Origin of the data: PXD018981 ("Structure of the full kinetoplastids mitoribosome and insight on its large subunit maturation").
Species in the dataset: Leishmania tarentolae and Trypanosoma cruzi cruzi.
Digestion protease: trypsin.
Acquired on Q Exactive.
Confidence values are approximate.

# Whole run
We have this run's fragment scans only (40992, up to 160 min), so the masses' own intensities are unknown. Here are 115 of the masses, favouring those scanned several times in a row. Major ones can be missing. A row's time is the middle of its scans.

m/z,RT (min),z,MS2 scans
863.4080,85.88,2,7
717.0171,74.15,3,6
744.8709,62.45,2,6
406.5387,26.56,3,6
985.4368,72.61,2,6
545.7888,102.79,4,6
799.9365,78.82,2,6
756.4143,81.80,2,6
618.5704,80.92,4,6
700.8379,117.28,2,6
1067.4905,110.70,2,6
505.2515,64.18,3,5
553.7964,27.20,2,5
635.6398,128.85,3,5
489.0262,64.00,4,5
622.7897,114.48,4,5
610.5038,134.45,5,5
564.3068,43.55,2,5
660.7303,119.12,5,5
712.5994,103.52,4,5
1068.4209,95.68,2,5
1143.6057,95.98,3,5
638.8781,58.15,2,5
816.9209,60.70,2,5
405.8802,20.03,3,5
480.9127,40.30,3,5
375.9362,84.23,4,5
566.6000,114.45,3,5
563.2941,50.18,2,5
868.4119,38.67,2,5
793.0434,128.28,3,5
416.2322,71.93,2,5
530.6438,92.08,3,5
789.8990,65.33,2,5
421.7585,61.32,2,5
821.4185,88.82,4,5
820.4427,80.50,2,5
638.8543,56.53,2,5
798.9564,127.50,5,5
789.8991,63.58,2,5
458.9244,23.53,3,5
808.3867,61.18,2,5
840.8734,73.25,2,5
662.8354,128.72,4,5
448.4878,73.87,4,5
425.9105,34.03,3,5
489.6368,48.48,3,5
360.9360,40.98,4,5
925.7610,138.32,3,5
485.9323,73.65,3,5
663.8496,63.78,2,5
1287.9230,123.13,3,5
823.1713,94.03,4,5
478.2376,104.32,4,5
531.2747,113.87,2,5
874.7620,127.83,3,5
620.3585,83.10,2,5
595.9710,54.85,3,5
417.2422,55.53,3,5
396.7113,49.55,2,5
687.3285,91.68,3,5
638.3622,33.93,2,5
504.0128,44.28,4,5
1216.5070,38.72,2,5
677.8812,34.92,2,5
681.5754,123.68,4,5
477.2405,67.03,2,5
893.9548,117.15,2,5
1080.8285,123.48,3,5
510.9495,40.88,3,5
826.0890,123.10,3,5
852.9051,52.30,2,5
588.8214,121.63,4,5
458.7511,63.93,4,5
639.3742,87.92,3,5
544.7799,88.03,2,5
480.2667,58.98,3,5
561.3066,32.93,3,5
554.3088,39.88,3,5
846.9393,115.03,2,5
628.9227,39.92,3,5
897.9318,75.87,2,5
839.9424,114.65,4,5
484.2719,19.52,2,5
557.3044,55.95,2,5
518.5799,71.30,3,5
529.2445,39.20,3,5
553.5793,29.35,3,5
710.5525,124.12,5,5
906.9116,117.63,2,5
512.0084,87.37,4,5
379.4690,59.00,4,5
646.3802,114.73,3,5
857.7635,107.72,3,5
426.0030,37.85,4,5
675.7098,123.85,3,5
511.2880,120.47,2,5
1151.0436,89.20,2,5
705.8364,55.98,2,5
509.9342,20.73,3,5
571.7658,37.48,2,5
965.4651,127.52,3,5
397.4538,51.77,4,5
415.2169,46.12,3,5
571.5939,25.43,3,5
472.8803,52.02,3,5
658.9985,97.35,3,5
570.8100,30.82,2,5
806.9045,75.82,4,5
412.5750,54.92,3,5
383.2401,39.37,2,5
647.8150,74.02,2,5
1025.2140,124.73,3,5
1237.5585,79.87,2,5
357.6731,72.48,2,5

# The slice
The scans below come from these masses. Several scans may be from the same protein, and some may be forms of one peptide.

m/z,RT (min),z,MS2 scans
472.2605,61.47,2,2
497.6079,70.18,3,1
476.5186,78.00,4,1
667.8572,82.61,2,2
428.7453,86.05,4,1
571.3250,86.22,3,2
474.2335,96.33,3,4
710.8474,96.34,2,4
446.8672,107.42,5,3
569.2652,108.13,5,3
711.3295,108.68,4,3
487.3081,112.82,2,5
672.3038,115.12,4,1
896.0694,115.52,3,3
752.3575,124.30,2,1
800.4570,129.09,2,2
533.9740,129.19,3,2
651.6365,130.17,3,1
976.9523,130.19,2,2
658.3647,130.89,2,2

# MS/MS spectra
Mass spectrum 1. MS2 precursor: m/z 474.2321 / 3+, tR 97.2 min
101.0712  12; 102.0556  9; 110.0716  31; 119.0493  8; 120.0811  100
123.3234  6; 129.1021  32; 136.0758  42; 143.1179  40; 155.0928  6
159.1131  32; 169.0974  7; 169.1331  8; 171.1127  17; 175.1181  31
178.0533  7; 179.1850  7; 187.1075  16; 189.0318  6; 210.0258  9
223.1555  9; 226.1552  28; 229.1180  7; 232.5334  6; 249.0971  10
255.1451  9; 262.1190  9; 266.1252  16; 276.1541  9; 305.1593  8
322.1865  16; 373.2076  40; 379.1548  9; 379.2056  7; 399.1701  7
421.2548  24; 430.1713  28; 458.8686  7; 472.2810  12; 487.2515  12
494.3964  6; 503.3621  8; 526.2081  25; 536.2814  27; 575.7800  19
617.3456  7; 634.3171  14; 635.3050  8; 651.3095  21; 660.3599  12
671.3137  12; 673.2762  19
Potential peptides: {"YEHIQVDDVFR": "near certain, 99%"}
Matched peaks: 175.1181 (y1+), 322.1865 (y2+), 421.2548 (y3+), 536.2814 (y4+), 651.3095 (y5+), 430.1713 (b3+), 671.3137 (b5+), 305.1593 (y2-NH3+), 379.2056 (int. HIQ), 101.0712 (imm(Q)), 102.0556 (imm(E)), 110.0716 (imm(H)), 120.0811 (imm(F)), 136.0758 (imm(Y))

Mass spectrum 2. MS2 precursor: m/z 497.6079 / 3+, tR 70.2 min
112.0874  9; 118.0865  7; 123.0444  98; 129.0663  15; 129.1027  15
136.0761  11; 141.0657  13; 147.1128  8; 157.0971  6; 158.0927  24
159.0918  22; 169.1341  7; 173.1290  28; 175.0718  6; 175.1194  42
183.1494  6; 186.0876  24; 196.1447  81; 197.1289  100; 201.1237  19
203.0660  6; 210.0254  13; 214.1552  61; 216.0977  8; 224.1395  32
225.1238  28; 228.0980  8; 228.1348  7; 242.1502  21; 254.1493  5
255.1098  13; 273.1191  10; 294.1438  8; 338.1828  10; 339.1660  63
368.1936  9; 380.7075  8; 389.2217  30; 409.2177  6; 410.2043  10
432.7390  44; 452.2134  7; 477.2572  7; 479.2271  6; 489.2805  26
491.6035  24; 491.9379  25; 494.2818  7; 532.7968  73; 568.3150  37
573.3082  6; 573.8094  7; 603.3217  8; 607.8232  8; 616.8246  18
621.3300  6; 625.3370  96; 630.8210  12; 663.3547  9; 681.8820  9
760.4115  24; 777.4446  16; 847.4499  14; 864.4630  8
Potential peptides: {"QLNASLSPSVYRR": "near certain, 99%"}
Matched peaks: 175.1194 (y1+), 494.2818 (y3+), 777.4446 (y6+), 389.2217 (y6++), 864.4630 (y7+), 432.7390 (y7++), 489.2805 (y8++), 532.7968 (y9++), 568.3150 (y10++), 625.3370 (y11++), 681.8820 (y12++), 242.1502 (b2+), 158.0927 (y1-NH3+), 477.2572 (y3-NH3+), 663.3547 (y5-NH3+), 760.4115 (y6-NH3+), 380.7075 (y6-NH3++), 847.4499 (y7-NH3+), 616.8246 (y11-NH3++), 224.1395 (b2-H2O+), 225.1238 (b2-NH3+), 338.1828 (b3-H2O+), 339.1660 (b3-NH3+), 409.2177 (b4-H2O+), 410.2043 (b4-NH3+), 214.1552 (a2+), 491.6035 (precursor-H2O+++), 491.9379 (precursor-NH3+++), 173.1290 (int. SL-CO), 186.0876 (int. NA), 201.1237 (int. SL), 228.1348 (int. LN), 255.1098 (int. NAS-H2O), 273.1191 (int. NAS), 603.3217 (int. PSVYR), 112.0874 (imm(R-NH3)), 136.0761 (imm(Y))

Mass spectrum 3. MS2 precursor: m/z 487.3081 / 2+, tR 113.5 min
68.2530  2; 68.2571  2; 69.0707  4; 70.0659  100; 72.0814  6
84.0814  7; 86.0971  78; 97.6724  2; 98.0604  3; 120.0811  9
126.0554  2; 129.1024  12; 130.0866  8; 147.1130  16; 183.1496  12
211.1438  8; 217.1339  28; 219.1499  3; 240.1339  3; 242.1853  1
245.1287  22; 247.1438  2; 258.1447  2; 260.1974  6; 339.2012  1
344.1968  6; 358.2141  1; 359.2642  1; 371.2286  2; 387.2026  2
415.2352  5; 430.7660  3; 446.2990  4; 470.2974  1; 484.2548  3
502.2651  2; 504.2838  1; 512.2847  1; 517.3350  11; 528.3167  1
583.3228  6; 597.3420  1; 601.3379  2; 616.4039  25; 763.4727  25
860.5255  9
Potential peptides: {"IPFVASVLK": "near certain, 99%"}
Matched peaks: 147.1130 (y1+), 260.1974 (y2+), 359.2642 (y3+), 446.2990 (y4+), 517.3350 (y5+), 616.4039 (y6+), 763.4727 (y7+), 860.5255 (y8+), 430.7660 (y8++), 211.1438 (b2+), 358.2141 (b3+), 528.3167 (b5+), 129.1024 (y1-H2O+), 130.0866 (y1-NH3+), 242.1853 (y2-H2O+), 597.3420 (b6-H2O+), 183.1496 (a2+), 217.1339 (int. PF-CO), 219.1499 (int. FV-CO), 240.1339 (int. VAS-H2O), 245.1287 (int. PF), 247.1438 (int. FV), 258.1447 (int. VAS), 344.1968 (int. PFV), 371.2286 (int. ASVL), 415.2352 (int. PFVA), 502.2651 (int. PFVAS), 601.3379 (int. PFVASV), 70.0659 (imm(P)), 72.0814 (imm(V)), 84.0814 (imm(K-NH3)), 86.0971 (imm(L/I)), 120.0811 (imm(F))

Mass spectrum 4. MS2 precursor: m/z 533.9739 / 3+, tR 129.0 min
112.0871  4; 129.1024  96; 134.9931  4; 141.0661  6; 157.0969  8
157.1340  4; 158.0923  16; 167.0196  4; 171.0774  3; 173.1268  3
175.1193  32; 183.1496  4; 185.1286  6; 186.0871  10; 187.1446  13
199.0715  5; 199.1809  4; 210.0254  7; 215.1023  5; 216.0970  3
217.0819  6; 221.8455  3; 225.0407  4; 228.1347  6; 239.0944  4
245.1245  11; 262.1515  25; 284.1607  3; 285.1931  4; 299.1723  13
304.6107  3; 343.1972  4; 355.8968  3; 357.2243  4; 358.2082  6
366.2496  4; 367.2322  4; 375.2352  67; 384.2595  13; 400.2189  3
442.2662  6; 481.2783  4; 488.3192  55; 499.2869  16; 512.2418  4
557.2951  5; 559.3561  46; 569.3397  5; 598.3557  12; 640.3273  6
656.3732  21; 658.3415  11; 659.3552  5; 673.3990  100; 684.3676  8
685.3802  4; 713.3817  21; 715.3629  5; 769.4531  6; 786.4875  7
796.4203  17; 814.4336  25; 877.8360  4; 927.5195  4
Potential peptides: {"GVKVDVDTLNALLSR": "near certain, 99%"}
Matched peaks: 175.1193 (y1+), 262.1515 (y2+), 375.2352 (y3+), 488.3192 (y4+), 559.3561 (y5+), 673.3990 (y6+), 786.4875 (y7+), 157.0969 (b2+), 285.1931 (b3+), 384.2595 (b4+), 499.2869 (b5+), 598.3557 (b6+), 713.3817 (b7+), 814.4336 (b8+), 927.5195 (b9+), 158.0923 (y1-NH3+), 245.1245 (y2-NH3+), 357.2243 (y3-H2O+), 358.2082 (y3-NH3+), 656.3732 (y6-NH3+), 769.4531 (y7-NH3+), 366.2496 (b4-H2O+), 367.2322 (b4-NH3+), 481.2783 (b5-H2O+), 796.4203 (b8-H2O+), 129.1024 (a2+), 157.1340 (int. AL-CO), 185.1286 (int. AL), 186.0871 (int. NA), 199.0715 (int. DT-H2O), 215.1023 (int. VD), 217.0819 (int. DT), 228.1347 (int. LN), 299.1723 (int. LNA), 343.1972 (int. KVD), 400.2189 (int. TLNA), 442.2662 (int. VKVD), 112.0871 (imm(R-NH3))

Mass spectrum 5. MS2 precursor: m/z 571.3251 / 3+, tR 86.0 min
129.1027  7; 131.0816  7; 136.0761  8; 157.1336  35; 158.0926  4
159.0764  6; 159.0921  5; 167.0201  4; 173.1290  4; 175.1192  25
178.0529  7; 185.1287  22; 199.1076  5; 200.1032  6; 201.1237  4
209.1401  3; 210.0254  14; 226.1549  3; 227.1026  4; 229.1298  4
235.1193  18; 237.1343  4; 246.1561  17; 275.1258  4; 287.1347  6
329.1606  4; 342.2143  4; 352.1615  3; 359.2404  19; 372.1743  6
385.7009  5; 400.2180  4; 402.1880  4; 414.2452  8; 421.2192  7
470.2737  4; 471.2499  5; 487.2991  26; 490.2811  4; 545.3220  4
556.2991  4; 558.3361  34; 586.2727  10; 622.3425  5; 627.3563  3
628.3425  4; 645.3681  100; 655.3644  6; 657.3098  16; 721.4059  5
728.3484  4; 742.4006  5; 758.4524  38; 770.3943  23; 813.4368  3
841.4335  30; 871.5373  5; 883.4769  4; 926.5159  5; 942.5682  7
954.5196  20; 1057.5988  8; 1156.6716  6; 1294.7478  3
Potential peptides: {"LAPHHVDALLSAQIAR": "near certain, 99%"}
Matched peaks: 175.1192 (y1+), 246.1561 (y2+), 359.2404 (y3+), 487.2991 (y4+), 558.3361 (y5+), 645.3681 (y6+), 758.4524 (y7+), 871.5373 (y8+), 942.5682 (y9+), 1057.5988 (y10+), 1156.6716 (y11+), 185.1287 (b2+), 556.2991 (b5+), 655.3644 (b6+), 770.3943 (b7+), 385.7009 (b7++), 841.4335 (b8+), 421.2192 (b8++), 954.5196 (b9+), 158.0926 (y1-NH3+), 229.1298 (y2-NH3+), 342.2143 (y3-NH3+), 470.2737 (y4-NH3+), 627.3563 (y6-H2O+), 628.3425 (y6-NH3+), 157.1336 (a2+), 742.4006 (a7+), 813.4368 (a8+), 926.5159 (a9+), 131.0816 (int. SA-CO), 159.0764 (int. SA), 173.1290 (int. LS-CO), 200.1032 (int. AQ), 201.1237 (int. LS), 209.1401 (int. HV-CO), 235.1193 (int. PH), 237.1343 (int. HV), 275.1258 (int. HH), 287.1347 (int. SAQ), 352.1615 (int. HVD), 400.2180 (int. LSAQ), 471.2499 (int. PHHV), 586.2727 (int. PHHVD), 657.3098 (int. PHHVDA)

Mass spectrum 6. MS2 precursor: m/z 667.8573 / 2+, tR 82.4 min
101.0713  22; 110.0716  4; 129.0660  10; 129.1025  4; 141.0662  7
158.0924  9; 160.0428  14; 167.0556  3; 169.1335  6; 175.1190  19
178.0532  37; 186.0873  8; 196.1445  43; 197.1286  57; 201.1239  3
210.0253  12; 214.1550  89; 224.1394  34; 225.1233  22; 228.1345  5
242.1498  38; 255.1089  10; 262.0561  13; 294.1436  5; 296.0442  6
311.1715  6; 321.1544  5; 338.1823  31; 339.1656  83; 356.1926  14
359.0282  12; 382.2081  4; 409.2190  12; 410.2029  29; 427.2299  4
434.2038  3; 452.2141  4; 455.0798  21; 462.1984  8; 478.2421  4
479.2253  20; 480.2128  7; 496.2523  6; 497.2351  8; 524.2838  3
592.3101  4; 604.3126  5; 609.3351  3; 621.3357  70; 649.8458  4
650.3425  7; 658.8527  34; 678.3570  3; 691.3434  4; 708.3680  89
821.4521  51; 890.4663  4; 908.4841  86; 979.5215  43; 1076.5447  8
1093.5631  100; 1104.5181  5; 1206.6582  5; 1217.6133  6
Against scan 2, this peptide measures about 156.10 Da lighter. Shared peaks include scan 2's b2+ and y1+. Moved by the same mass: scan 2's y3+ to 338.1823 (y2+ here), y6+ to 621.3357 (y5+ here), y7+ to 708.3680 (y6+ here).
Potential peptides: {"QLNASLSPSVYR": "near certain, 99%"}
Matched peaks: 175.1190 (y1+), 338.1823 (y2+), 524.2838 (y4+), 621.3357 (y5+), 708.3680 (y6+), 821.4521 (y7+), 908.4841 (y8+), 979.5215 (y9+), 1093.5631 (y10+), 1206.6582 (y11+), 242.1498 (b2+), 356.1926 (b3+), 427.2299 (b4+), 158.0924 (y1-NH3+), 321.1544 (y2-NH3+), 604.3126 (y5-NH3+), 691.3434 (y6-NH3+), 890.4663 (y8-H2O+), 1076.5447 (y10-NH3+), 224.1394 (b2-H2O+), 225.1233 (b2-NH3+), 339.1656 (b3-NH3+), 409.2190 (b4-H2O+), 410.2029 (b4-NH3+), 496.2523 (b5-H2O+), 497.2351 (b5-NH3+), 609.3351 (b6-H2O+), 101.0713 (a1+), 214.1550 (a2+), 658.8527 (precursor-H2O++), 186.0873 (int. NA), 201.1239 (int. SL), 228.1345 (int. LN)

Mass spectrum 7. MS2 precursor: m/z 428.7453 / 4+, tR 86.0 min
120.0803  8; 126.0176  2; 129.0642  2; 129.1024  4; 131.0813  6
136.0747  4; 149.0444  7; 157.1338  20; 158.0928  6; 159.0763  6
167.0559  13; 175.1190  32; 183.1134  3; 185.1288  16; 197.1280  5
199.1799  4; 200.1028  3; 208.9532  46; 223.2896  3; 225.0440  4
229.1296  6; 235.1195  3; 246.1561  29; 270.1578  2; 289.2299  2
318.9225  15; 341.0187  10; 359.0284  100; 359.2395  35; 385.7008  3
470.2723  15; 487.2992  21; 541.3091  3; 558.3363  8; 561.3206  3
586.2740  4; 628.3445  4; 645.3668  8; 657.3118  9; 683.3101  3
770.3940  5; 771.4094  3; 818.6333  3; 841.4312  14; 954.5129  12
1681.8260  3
Same neutral mass as scan 5, at another charge and at about the same time. Shared peaks include that scan's b8+, b9+, y1+, y2+, y3+, y4+, y5+ and y6+.
Potential peptides: {"LAPHHVDALLSAQIAR": "near certain, 99%"}
Matched peaks: 175.1190 (y1+), 246.1561 (y2+), 359.2395 (y3+), 487.2992 (y4+), 558.3363 (y5+), 645.3668 (y6+), 185.1288 (b2+), 770.3940 (b7+), 385.7008 (b7++), 841.4312 (b8+), 954.5129 (b9+), 158.0928 (y1-NH3+), 229.1296 (y2-NH3+), 470.2723 (y4-NH3+), 541.3091 (y5-NH3+), 628.3445 (y6-NH3+), 157.1338 (a2+), 131.0813 (int. SA-CO), 159.0763 (int. SA), 200.1028 (int. AQ), 235.1195 (int. PH), 586.2740 (int. PHHVD), 657.3118 (int. PHHVDA)

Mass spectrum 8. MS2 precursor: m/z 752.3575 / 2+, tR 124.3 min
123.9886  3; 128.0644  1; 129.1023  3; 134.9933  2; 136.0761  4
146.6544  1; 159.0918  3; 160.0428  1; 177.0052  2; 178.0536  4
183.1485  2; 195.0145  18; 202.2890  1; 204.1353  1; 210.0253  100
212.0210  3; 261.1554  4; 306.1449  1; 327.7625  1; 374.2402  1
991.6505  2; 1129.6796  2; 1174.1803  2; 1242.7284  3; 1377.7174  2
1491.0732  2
Potential peptides: unassigned

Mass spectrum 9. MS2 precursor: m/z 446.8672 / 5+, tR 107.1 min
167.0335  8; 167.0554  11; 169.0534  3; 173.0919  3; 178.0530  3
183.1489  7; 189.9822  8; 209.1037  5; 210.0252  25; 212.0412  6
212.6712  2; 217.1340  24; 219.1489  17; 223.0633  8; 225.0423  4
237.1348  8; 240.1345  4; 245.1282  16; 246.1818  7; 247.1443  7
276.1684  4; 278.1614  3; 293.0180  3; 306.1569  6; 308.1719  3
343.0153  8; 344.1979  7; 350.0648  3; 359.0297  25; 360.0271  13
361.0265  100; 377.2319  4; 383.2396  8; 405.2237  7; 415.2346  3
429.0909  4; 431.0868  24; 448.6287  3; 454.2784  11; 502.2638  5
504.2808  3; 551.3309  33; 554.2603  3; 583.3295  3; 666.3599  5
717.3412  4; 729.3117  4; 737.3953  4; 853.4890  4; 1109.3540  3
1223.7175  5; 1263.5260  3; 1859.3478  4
Potential peptides: {"IPFVASVLKRPLATADPAHVK": "very likely, 90%"}
Matched peaks: 246.1818 (y2+), 383.2396 (y3+), 454.2784 (y4+), 551.3309 (y5+), 276.1684 (y5++), 666.3599 (y6+), 737.3953 (y7+), 183.1489 (a2+)

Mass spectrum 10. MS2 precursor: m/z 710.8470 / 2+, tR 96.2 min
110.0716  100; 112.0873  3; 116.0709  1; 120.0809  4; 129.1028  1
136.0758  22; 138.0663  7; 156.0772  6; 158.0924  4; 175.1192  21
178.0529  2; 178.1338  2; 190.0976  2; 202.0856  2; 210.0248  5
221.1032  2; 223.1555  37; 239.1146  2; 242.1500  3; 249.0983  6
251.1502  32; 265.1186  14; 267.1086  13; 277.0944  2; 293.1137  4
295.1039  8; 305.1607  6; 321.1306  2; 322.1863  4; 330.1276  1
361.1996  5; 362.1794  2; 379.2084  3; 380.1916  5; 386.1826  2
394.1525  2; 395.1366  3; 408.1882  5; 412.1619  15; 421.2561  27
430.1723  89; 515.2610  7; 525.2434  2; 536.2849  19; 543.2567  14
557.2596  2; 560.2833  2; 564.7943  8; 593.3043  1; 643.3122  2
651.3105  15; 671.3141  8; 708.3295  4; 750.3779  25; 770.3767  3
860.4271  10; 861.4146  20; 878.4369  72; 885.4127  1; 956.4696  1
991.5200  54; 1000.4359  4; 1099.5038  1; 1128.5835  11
Same neutral mass as scan 1, in a different charge state. The peaks in common include scan 1's b3+, b5+, y1+, y2+, y3+, y4+ and y5+.
Potential peptides: {"YEHIQVDDVFR": "near certain, 99%"}
Matched peaks: 175.1192 (y1+), 322.1863 (y2+), 421.2561 (y3+), 536.2849 (y4+), 651.3105 (y5+), 750.3779 (y6+), 878.4369 (y7+), 991.5200 (y8+), 1128.5835 (y9+), 564.7943 (y9++), 293.1137 (b2+), 430.1723 (b3+), 543.2567 (b4+), 671.3141 (b5+), 770.3767 (b6+), 885.4127 (b7+), 1000.4359 (b8+), 1099.5038 (b9+), 158.0924 (y1-NH3+), 305.1607 (y2-NH3+), 860.4271 (y7-H2O+), 861.4146 (y7-NH3+), 412.1619 (b3-H2O+), 525.2434 (b4-H2O+), 265.1186 (a2+), 515.2610 (a4+), 223.1555 (int. HI-CO), 239.1146 (int. EH-CO), 242.1500 (int. IQ), 249.0983 (int. EH-H2O), 251.1502 (int. HI), 267.1086 (int. EH), 330.1276 (int. VDD), 362.1794 (int. EHI-H2O), 379.2084 (int. HIQ), 380.1916 (int. EHI), 110.0716 (imm(H)), 112.0873 (imm(R-NH3)), 120.0809 (imm(F)), 136.0758 (imm(Y))

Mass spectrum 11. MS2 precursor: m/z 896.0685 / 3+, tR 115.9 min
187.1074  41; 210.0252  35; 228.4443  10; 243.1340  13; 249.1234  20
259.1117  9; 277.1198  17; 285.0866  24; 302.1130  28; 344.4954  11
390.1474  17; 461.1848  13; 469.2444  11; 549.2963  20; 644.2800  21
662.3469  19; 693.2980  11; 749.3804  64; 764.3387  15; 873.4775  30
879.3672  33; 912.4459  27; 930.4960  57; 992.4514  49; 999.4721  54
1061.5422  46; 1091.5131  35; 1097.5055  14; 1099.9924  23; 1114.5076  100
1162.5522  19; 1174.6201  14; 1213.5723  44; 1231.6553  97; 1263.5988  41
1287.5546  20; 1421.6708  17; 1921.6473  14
Potential peptides: {"SVWDPAHHNENWVDSYSTSIADR": "very likely, 90%"}
Matched peaks: 662.3469 (y6+), 749.3804 (y7+), 912.4459 (y8+), 999.4721 (y9+), 1114.5076 (y10+), 1213.5723 (y11+), 1099.9924 (y19++), 187.1074 (b2+), 1287.5546 (b11+), 644.2800 (b11++), 879.3672 (b15-NH3++)

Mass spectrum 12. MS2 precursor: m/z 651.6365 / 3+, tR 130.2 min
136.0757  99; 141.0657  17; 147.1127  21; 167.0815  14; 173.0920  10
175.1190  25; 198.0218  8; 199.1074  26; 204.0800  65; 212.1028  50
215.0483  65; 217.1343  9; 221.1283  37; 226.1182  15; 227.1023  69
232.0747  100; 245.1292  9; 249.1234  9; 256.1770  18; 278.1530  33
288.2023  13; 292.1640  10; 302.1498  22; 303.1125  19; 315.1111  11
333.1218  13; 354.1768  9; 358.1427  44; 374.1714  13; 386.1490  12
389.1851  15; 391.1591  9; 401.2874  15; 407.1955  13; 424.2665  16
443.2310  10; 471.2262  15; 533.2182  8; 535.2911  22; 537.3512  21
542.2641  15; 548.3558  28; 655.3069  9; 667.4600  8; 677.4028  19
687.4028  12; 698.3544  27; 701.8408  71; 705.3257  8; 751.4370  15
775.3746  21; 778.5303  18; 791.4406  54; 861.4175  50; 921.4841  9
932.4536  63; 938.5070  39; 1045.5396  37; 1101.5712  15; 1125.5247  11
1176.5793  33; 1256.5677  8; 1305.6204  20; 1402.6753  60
Potential peptides: {"AC[Carbamidomethyl]ATFPEMLAYYKEMK": "near certain, 99%"}
Matched peaks: 147.1127 (y1+), 278.1530 (y2+), 407.1955 (y3+), 535.2911 (y4+), 698.3544 (y5+), 861.4175 (y6+), 932.4536 (y7+), 1045.5396 (y8+), 1176.5793 (y9+), 1305.6204 (y10+), 1402.6753 (y11+), 701.8408 (y11++), 775.3746 (y12++), 232.0747 (b2+), 303.1125 (b3+), 389.1851 (y3-H2O+), 386.1490 (b4-H2O+), 533.2182 (b5-H2O+), 204.0800 (a2+), 173.0920 (int. AT), 199.1074 (int. PE-CO), 217.1343 (int. FP-CO), 221.1283 (int. TF-CO), 227.1023 (int. PE), 245.1292 (int. FP), 249.1234 (int. TF), 292.1640 (int. YK), 315.1111 (int. C[Carbamidomethyl]AT-H2O), 333.1218 (int. C[Carbamidomethyl]AT), 358.1427 (int. PEM), 374.1714 (int. FPE), 471.2262 (int. PEML), 542.2641 (int. PEMLA), 705.3257 (int. PEMLAY), 136.0757 (imm(Y))
Probable co-eluting peptide: RVPALLKPQQGGQQYFNEFLIR, charge 4, m/z 651.36; its peaks: 175.1190 (y1+), 256.1770 (b2+), 288.2023 (y2+), 401.2874 (y3+), 424.2665 (b4+), 537.3512 (b5+), 548.3558 (y4+), 677.4028 (y5+), 778.5303 (b7+), 791.4406 (y6+), 938.5070 (y7+), 1101.5712 (y8+)

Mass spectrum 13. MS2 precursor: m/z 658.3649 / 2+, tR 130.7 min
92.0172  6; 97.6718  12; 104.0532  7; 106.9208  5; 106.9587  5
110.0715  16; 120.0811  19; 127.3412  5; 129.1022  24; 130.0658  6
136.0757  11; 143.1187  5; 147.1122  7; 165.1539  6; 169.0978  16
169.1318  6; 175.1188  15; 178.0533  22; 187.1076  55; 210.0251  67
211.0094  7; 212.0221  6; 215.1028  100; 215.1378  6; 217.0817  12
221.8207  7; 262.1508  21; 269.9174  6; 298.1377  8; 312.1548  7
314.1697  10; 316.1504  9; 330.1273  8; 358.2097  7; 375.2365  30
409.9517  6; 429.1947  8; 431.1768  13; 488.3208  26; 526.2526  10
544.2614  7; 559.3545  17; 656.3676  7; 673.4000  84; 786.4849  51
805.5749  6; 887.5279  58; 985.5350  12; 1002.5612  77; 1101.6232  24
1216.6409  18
Compared with scan 4, this peptide measures about 284.18 Da lighter. Recurring here: that scan's y1+, y2+, y3+, y4+, y5+, y6+ and y7+. Moved by the same mass: that scan's b5+ to 215.1028 (b2+ here), b6+ to 314.1697 (b3+ here), b7+ to 429.1947 (b4+ here).
Potential peptides: {"VDVDTLNALLSR": "near certain, 99%"}
Matched peaks: 175.1188 (y1+), 262.1508 (y2+), 375.2365 (y3+), 488.3208 (y4+), 559.3545 (y5+), 673.4000 (y6+), 786.4849 (y7+), 887.5279 (y8+), 1002.5612 (y9+), 1101.6232 (y10+), 1216.6409 (y11+), 215.1028 (b2+), 314.1697 (b3+), 429.1947 (b4+), 358.2097 (y3-NH3+), 656.3676 (y6-NH3+), 985.5350 (y9-NH3+), 187.1076 (a2+), 215.1378 (int. TL), 217.0817 (int. DT), 298.1377 (int. VDT-H2O), 316.1504 (int. VDT), 330.1273 (int. DVD), 431.1768 (int. DVDT)

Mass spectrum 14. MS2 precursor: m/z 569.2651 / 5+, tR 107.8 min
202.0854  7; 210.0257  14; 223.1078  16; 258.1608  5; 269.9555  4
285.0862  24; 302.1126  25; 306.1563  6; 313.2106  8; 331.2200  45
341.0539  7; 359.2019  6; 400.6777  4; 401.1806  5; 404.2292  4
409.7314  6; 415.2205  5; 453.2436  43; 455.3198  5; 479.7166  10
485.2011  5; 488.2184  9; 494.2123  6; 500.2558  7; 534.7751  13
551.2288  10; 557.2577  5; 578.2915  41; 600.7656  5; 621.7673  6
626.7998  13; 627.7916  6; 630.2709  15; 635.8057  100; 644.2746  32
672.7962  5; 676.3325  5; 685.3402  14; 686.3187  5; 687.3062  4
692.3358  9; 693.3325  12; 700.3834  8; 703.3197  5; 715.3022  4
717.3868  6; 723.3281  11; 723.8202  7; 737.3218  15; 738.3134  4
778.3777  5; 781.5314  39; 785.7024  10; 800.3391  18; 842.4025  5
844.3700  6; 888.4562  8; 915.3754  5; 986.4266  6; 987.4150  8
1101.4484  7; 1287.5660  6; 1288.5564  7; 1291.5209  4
Potential peptides: {"SVWDPAHHNENWVDSYSTSIADRR": "very likely, 90%"}
Matched peaks: 331.2200 (y2+), 717.3868 (y6+), 359.2019 (y6++), 409.7314 (y7++), 453.2436 (y8++), 534.7751 (y9++), 578.2915 (y10++), 635.8057 (y11++), 685.3402 (y12++), 778.3777 (y13++), 785.7024 (y20+++), 488.2184 (b4+), 1287.5660 (b11+), 644.2746 (b11++), 737.3218 (b12++), 844.3700 (b14++), 738.3134 (b19+++), 313.2106 (y2-H2O+), 500.2558 (y4-NH3+), 700.3834 (y6-NH3+), 888.4562 (y8-NH3+), 626.7998 (y11-H2O++), 676.3325 (y12-H2O++), 302.1126 (int. WD), 306.1563 (int. PAH), 401.1806 (int. VWD), 557.2577 (int. PAHHN)

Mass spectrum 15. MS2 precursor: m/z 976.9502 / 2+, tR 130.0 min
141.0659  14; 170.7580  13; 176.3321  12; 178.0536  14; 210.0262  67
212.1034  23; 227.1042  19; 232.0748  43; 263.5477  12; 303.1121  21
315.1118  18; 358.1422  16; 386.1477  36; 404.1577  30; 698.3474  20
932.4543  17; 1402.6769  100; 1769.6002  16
The same neutral mass as scan 12, at another charge and at about the same time. Shared peaks include that scan's b2+, b3+, y5+, y7+ and y11+.
Potential peptides: {"AC[Carbamidomethyl]ATFPEMLAYYKEMK": "very likely, 90%"}
Matched peaks: 698.3474 (y5+), 932.4543 (y7+), 1402.6769 (y11+), 232.0748 (b2+), 303.1121 (b3+), 404.1577 (b4+), 386.1477 (b4-H2O+), 227.1042 (int. PE), 358.1422 (int. PEM)

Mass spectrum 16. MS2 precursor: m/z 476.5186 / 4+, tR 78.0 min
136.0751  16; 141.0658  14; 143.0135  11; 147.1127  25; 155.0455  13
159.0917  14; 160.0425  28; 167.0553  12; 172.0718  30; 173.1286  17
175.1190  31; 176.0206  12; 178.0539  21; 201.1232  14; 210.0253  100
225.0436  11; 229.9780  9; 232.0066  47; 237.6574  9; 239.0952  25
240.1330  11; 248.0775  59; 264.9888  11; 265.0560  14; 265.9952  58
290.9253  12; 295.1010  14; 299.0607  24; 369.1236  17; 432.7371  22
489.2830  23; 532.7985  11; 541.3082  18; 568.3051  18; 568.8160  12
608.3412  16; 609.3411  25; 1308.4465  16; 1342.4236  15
Compared with scan 2, the neutral mass is about 412.24 Da heavier. Recurring here: that scan's y1+, y7++, y8++, y9++ and y10++.
Potential peptides: {"GNLKQLNASLSPSVYRR": "very likely, 90%"}
Matched peaks: 175.1190 (y1+), 432.7371 (y7++), 489.2830 (y8++), 532.7985 (y9++), 568.3051 (y10++), 172.0718 (b2+), 541.3082 (b5+), 155.0455 (b2-NH3+), 136.0751 (imm(Y))

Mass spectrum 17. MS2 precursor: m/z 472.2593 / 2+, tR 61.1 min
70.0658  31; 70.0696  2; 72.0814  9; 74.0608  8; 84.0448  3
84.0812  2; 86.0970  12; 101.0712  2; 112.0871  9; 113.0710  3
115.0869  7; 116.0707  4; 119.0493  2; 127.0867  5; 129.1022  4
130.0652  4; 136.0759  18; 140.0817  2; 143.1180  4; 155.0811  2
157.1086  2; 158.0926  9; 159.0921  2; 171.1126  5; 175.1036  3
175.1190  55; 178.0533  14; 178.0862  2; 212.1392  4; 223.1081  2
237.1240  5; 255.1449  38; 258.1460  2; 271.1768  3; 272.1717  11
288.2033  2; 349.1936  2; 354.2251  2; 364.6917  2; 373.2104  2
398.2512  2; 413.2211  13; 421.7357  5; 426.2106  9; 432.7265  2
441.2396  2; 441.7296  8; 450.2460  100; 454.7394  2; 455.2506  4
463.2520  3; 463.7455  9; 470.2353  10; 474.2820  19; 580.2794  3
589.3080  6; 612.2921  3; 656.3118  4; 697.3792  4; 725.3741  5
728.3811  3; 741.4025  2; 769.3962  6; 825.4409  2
Potential peptides: {"TPRDWLR": "near certain, 99%"}
Matched peaks: 175.1190 (y1+), 288.2033 (y2+), 474.2820 (y3+), 589.3080 (y4+), 373.2104 (y5++), 421.7357 (y6++), 470.2353 (b4+), 656.3118 (b5+), 769.3962 (b6+), 157.1086 (y1-H2O+), 158.0926 (y1-NH3+), 271.1768 (y2-NH3+), 728.3811 (y5-NH3+), 364.6917 (y5-NH3++), 825.4409 (y6-NH3+), 413.2211 (y6-NH3++), 74.0608 (a1+), 171.1126 (a2+), 741.4025 (a6+), 463.2520 (precursor-H2O++), 463.7455 (precursor-NH3++), 70.0658 (imm(P)), 86.0970 (imm(L/I)), 112.0871 (imm(R-NH3)), 159.0921 (imm(W))

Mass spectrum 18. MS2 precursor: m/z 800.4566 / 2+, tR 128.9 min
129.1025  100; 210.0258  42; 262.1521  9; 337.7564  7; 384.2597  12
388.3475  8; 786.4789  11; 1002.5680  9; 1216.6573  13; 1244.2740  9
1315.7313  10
The same neutral mass as scan 4, at another charge and at about the same time. Shared peaks include that scan's b4+, y2+ and y7+.
Potential peptides: {"GVKVDVDTLNALLSR": "very likely, 90%"}
Matched peaks: 262.1521 (y2+), 786.4789 (y7+), 1002.5680 (y9+), 1216.6573 (y11+), 1315.7313 (y12+), 384.2597 (b4+), 129.1025 (a2+)

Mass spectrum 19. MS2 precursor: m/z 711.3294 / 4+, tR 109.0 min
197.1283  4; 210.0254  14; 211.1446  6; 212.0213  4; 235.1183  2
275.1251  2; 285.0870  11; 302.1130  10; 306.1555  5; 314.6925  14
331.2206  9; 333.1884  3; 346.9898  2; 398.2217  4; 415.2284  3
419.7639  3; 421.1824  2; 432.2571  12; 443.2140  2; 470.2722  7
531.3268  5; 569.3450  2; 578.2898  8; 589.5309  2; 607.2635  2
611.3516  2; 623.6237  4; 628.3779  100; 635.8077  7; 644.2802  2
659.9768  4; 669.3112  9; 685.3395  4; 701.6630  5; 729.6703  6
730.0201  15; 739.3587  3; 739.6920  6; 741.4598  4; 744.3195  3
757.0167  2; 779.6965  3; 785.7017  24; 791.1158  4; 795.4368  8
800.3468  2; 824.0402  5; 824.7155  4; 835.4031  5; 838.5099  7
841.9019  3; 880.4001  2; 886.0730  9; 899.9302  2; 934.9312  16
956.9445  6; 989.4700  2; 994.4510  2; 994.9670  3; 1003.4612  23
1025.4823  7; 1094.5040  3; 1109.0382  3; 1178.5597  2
Same neutral mass as scan 14, at another charge. Shared peaks include scan 14's b11++, y2+, y10++, y11++, y12++ and y20+++.
Potential peptides: {"SVWDPAHHNENWVDSYSTSIADRR": "near certain, 99%"}
Matched peaks: 331.2206 (y2+), 578.2898 (y10++), 635.8077 (y11++), 685.3395 (y12++), 835.4031 (y14++), 899.9302 (y15++), 956.9445 (y16++), 1025.4823 (y17++), 729.6703 (y18+++), 785.7017 (y20+++), 824.0402 (y21+++), 886.0730 (y22+++), 644.2802 (b11++), 306.1555 (int. PAH), 421.1824 (int. DPAH), 443.2140 (int. PAHH)

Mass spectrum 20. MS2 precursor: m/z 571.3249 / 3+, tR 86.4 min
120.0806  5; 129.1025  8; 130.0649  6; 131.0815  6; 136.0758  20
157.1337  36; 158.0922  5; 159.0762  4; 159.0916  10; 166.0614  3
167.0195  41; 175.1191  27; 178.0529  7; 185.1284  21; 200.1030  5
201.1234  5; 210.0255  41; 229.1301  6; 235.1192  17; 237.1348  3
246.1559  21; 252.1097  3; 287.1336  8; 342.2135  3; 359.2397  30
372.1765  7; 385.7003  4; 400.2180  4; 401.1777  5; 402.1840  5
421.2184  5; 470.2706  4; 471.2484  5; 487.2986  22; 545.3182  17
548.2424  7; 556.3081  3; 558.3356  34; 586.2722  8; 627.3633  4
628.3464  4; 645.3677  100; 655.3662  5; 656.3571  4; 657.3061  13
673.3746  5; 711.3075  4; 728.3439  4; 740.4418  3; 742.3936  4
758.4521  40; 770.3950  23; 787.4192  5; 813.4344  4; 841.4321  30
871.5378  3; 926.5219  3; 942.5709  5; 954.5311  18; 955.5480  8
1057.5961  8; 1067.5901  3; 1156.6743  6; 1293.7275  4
The same precursor as scan 5 and at about the same time. Shared peaks include scan 5's y4+, y5+, y6+, y7+, y8+, y9+, y10+ and y11+.
Potential peptides: {"LAPHHVDALLSAQIAR": "near certain, 99%"}
Matched peaks: 175.1191 (y1+), 246.1559 (y2+), 359.2397 (y3+), 487.2986 (y4+), 558.3356 (y5+), 645.3677 (y6+), 758.4521 (y7+), 871.5378 (y8+), 942.5709 (y9+), 1057.5961 (y10+), 1156.6743 (y11+), 1293.7275 (y12+), 185.1284 (b2+), 655.3662 (b6+), 770.3950 (b7+), 385.7003 (b7++), 841.4321 (b8+), 421.2184 (b8++), 1067.5901 (b10+), 158.0922 (y1-NH3+), 229.1301 (y2-NH3+), 342.2135 (y3-NH3+), 470.2706 (y4-NH3+), 627.3633 (y6-H2O+), 628.3464 (y6-NH3+), 740.4418 (y7-H2O+), 157.1337 (a2+), 813.4344 (a8+), 131.0815 (int. SA-CO), 159.0762 (int. SA), 200.1030 (int. AQ), 201.1234 (int. LS), 235.1192 (int. PH), 237.1348 (int. HV), 287.1336 (int. SAQ), 372.1765 (int. PHH), 400.2180 (int. LSAQ), 471.2484 (int. PHHV), 586.2722 (int. PHHVD), 657.3061 (int. PHHVDA)
Probable co-eluting peptide: ERDFYQDHTYHNQWIAR, charge 4, m/z 570.51; its peaks: 401.1777 (b3+), 545.3182 (y4+), 548.2424 (b4+), 673.3746 (y5+), 711.3075 (b5+), 787.4192 (y6+)

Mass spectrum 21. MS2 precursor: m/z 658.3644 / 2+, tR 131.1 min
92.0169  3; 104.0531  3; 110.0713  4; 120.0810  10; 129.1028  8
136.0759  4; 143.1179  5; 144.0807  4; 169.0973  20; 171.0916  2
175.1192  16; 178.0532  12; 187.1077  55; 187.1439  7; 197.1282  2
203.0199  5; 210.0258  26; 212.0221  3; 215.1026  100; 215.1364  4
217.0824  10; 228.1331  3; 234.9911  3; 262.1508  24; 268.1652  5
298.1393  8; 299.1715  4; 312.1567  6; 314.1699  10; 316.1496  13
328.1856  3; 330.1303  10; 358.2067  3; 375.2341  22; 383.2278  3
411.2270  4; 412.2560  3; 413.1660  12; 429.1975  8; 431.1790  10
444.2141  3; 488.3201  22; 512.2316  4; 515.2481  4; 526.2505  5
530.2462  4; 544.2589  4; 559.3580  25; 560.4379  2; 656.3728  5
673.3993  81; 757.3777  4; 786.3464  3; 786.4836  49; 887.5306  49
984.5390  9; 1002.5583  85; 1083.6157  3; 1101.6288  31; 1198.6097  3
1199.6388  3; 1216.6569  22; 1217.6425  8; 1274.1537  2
Same precursor as scan 13 and at about the same time. Recurring here: scan 13's y4+, y5+, y6+, y7+, y8+, y9+, y10+ and y11+.
Potential peptides: {"VDVDTLNALLSR": "near certain, 99%"}
Matched peaks: 175.1192 (y1+), 262.1508 (y2+), 375.2341 (y3+), 488.3201 (y4+), 559.3580 (y5+), 673.3993 (y6+), 786.4836 (y7+), 887.5306 (y8+), 1002.5583 (y9+), 1101.6288 (y10+), 1216.6569 (y11+), 215.1026 (b2+), 314.1699 (b3+), 429.1975 (b4+), 530.2462 (b5+), 757.3777 (b7+), 358.2067 (y3-NH3+), 656.3728 (y6-NH3+), 984.5390 (y9-H2O+), 1083.6157 (y10-H2O+), 1199.6388 (y11-NH3+), 512.2316 (b5-H2O+), 187.1077 (a2+), 217.0824 (int. DT), 228.1331 (int. LN), 298.1393 (int. VDT-H2O), 299.1715 (int. LNA), 316.1496 (int. VDT), 330.1303 (int. DVD), 412.2560 (int. LNAL), 431.1790 (int. DVDT)

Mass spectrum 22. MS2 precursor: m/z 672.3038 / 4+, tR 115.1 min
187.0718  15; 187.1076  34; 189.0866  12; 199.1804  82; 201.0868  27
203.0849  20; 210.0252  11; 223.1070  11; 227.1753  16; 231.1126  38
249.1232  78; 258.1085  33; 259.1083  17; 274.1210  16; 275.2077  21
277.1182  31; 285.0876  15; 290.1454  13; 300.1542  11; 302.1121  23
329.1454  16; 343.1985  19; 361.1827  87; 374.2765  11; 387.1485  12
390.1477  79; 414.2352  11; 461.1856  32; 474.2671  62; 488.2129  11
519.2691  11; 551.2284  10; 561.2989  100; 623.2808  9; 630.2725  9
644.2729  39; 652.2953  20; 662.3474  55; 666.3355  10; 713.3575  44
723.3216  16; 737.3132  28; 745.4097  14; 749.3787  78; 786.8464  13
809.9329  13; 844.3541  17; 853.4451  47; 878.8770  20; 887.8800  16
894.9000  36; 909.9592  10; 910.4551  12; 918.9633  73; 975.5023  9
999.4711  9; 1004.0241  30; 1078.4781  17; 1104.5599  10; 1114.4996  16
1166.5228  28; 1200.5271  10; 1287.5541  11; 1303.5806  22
The same neutral mass as scan 11, at another charge. The peaks in common include scan 11's b2+, b11+, b11++, y6+, y7+, y9+ and y10+.
Potential peptides: {"SVWDPAHHNENWVDSYSTSIADR": "near certain, 99%"}
Matched peaks: 290.1454 (y2+), 361.1827 (y3+), 474.2671 (y4+), 561.2989 (y5+), 662.3474 (y6+), 749.3787 (y7+), 999.4711 (y9+), 1114.4996 (y10+), 187.1076 (b2+), 488.2129 (b4+), 1287.5541 (b11+), 644.2729 (b11++), 737.3132 (b12++), 786.8464 (b13++), 887.8800 (b15++), 300.1542 (int. IAD)
Probable co-eluting peptide: LIDAEAVHGDEQAFWSAR, charge 3, m/z 672.33; its peaks: 227.1753 (b2+), 519.2691 (y4+), 666.3355 (y5+), 1166.5228 (y10+), 1303.5806 (y11+)

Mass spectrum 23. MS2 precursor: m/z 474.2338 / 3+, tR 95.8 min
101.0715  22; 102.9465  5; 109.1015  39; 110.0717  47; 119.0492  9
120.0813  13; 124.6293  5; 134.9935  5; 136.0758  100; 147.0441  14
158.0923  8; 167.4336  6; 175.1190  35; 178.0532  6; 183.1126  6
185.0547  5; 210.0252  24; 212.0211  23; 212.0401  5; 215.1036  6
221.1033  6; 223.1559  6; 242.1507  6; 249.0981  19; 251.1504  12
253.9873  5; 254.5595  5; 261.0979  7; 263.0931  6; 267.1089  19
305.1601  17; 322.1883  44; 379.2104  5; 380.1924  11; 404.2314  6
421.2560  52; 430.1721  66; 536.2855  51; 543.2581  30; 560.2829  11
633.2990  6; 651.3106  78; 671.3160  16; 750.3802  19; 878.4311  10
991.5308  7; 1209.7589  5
Same neutral mass as scan 10, at another charge and at about the same time. Recurring here: that scan's y1+, y2+, y3+, y4+, y5+, y6+, y7+ and y8+.
Potential peptides: {"YEHIQVDDVFR": "near certain, 99%"}
Matched peaks: 175.1190 (y1+), 322.1883 (y2+), 421.2560 (y3+), 536.2855 (y4+), 651.3106 (y5+), 750.3802 (y6+), 878.4311 (y7+), 991.5308 (y8+), 430.1721 (b3+), 543.2581 (b4+), 671.3160 (b5+), 158.0923 (y1-NH3+), 305.1601 (y2-NH3+), 404.2314 (y3-NH3+), 633.2990 (y5-H2O+), 215.1036 (int. VD), 223.1559 (int. HI-CO), 242.1507 (int. IQ), 249.0981 (int. EH-H2O), 251.1504 (int. HI), 267.1089 (int. EH), 379.2104 (int. HIQ), 380.1924 (int. EHI), 101.0715 (imm(Q)), 110.0717 (imm(H)), 120.0813 (imm(F)), 136.0758 (imm(Y))

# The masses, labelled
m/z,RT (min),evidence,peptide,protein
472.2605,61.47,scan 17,TPRDWLR,Uncharacterized protein (A0A640KC04)
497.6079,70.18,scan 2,QLNASLSPSVYRR,Uncharacterized protein (A0A640KC04)
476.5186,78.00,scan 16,GNLKQLNASLSPSVYRR,Uncharacterized protein (A0A640KC04)
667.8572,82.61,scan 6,QLNASLSPSVYR,Uncharacterized protein (A0A640KC04)
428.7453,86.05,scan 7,LAPHHVDALLSAQIAR,Uncharacterized protein (A0A640KC04)
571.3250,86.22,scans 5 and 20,LAPHHVDALLSAQIAR,Uncharacterized protein (A0A640KC04)
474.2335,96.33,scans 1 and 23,YEHIQVDDVFR,Uncharacterized protein (A0A640KC04)
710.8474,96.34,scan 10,YEHIQVDDVFR,Uncharacterized protein (A0A640KC04)
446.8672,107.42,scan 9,IPFVASVLKRPLATADPAHVK,Uncharacterized protein (A0A640KC04)
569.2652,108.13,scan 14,SVWDPAHHNENWVDSYSTSIADRR,Uncharacterized protein (A0A640KC04)
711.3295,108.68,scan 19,SVWDPAHHNENWVDSYSTSIADRR,Uncharacterized protein (A0A640KC04)
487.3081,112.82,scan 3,IPFVASVLK,Uncharacterized protein (A0A640KC04)
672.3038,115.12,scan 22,SVWDPAHHNENWVDSYSTSIADR,Uncharacterized protein (A0A640KC04)
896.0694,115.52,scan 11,SVWDPAHHNENWVDSYSTSIADR,Uncharacterized protein (A0A640KC04)
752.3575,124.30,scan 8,not assigned,-
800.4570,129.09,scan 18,GVKVDVDTLNALLSR,Uncharacterized protein (A0A640KC04)
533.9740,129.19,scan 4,GVKVDVDTLNALLSR,Uncharacterized protein (A0A640KC04)
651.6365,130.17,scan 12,AC[Carbamidomethyl]ATFPEMLAYYKEMK,Uncharacterized protein (A0A640KC04)
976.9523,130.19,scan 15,AC[Carbamidomethyl]ATFPEMLAYYKEMK,Uncharacterized protein (A0A640KC04)
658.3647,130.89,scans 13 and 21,VDVDTLNALLSR,Uncharacterized protein (A0A640KC04)

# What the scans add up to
- Scans 1, 2, 3, 4, 5, 6, 7, 9, 10, 11, 12, 13, 14, 15, 16, 17, 18, 19, 20, 21, 22 and 23: 13 peptides of Uncharacterized protein (LtaPh_1504100, A0A640KC04). These scans cover residues 16-39, 54-60, 76-91, 94-108, 112-122, 179-194, 197-213 and 252-272 of its 686 residues.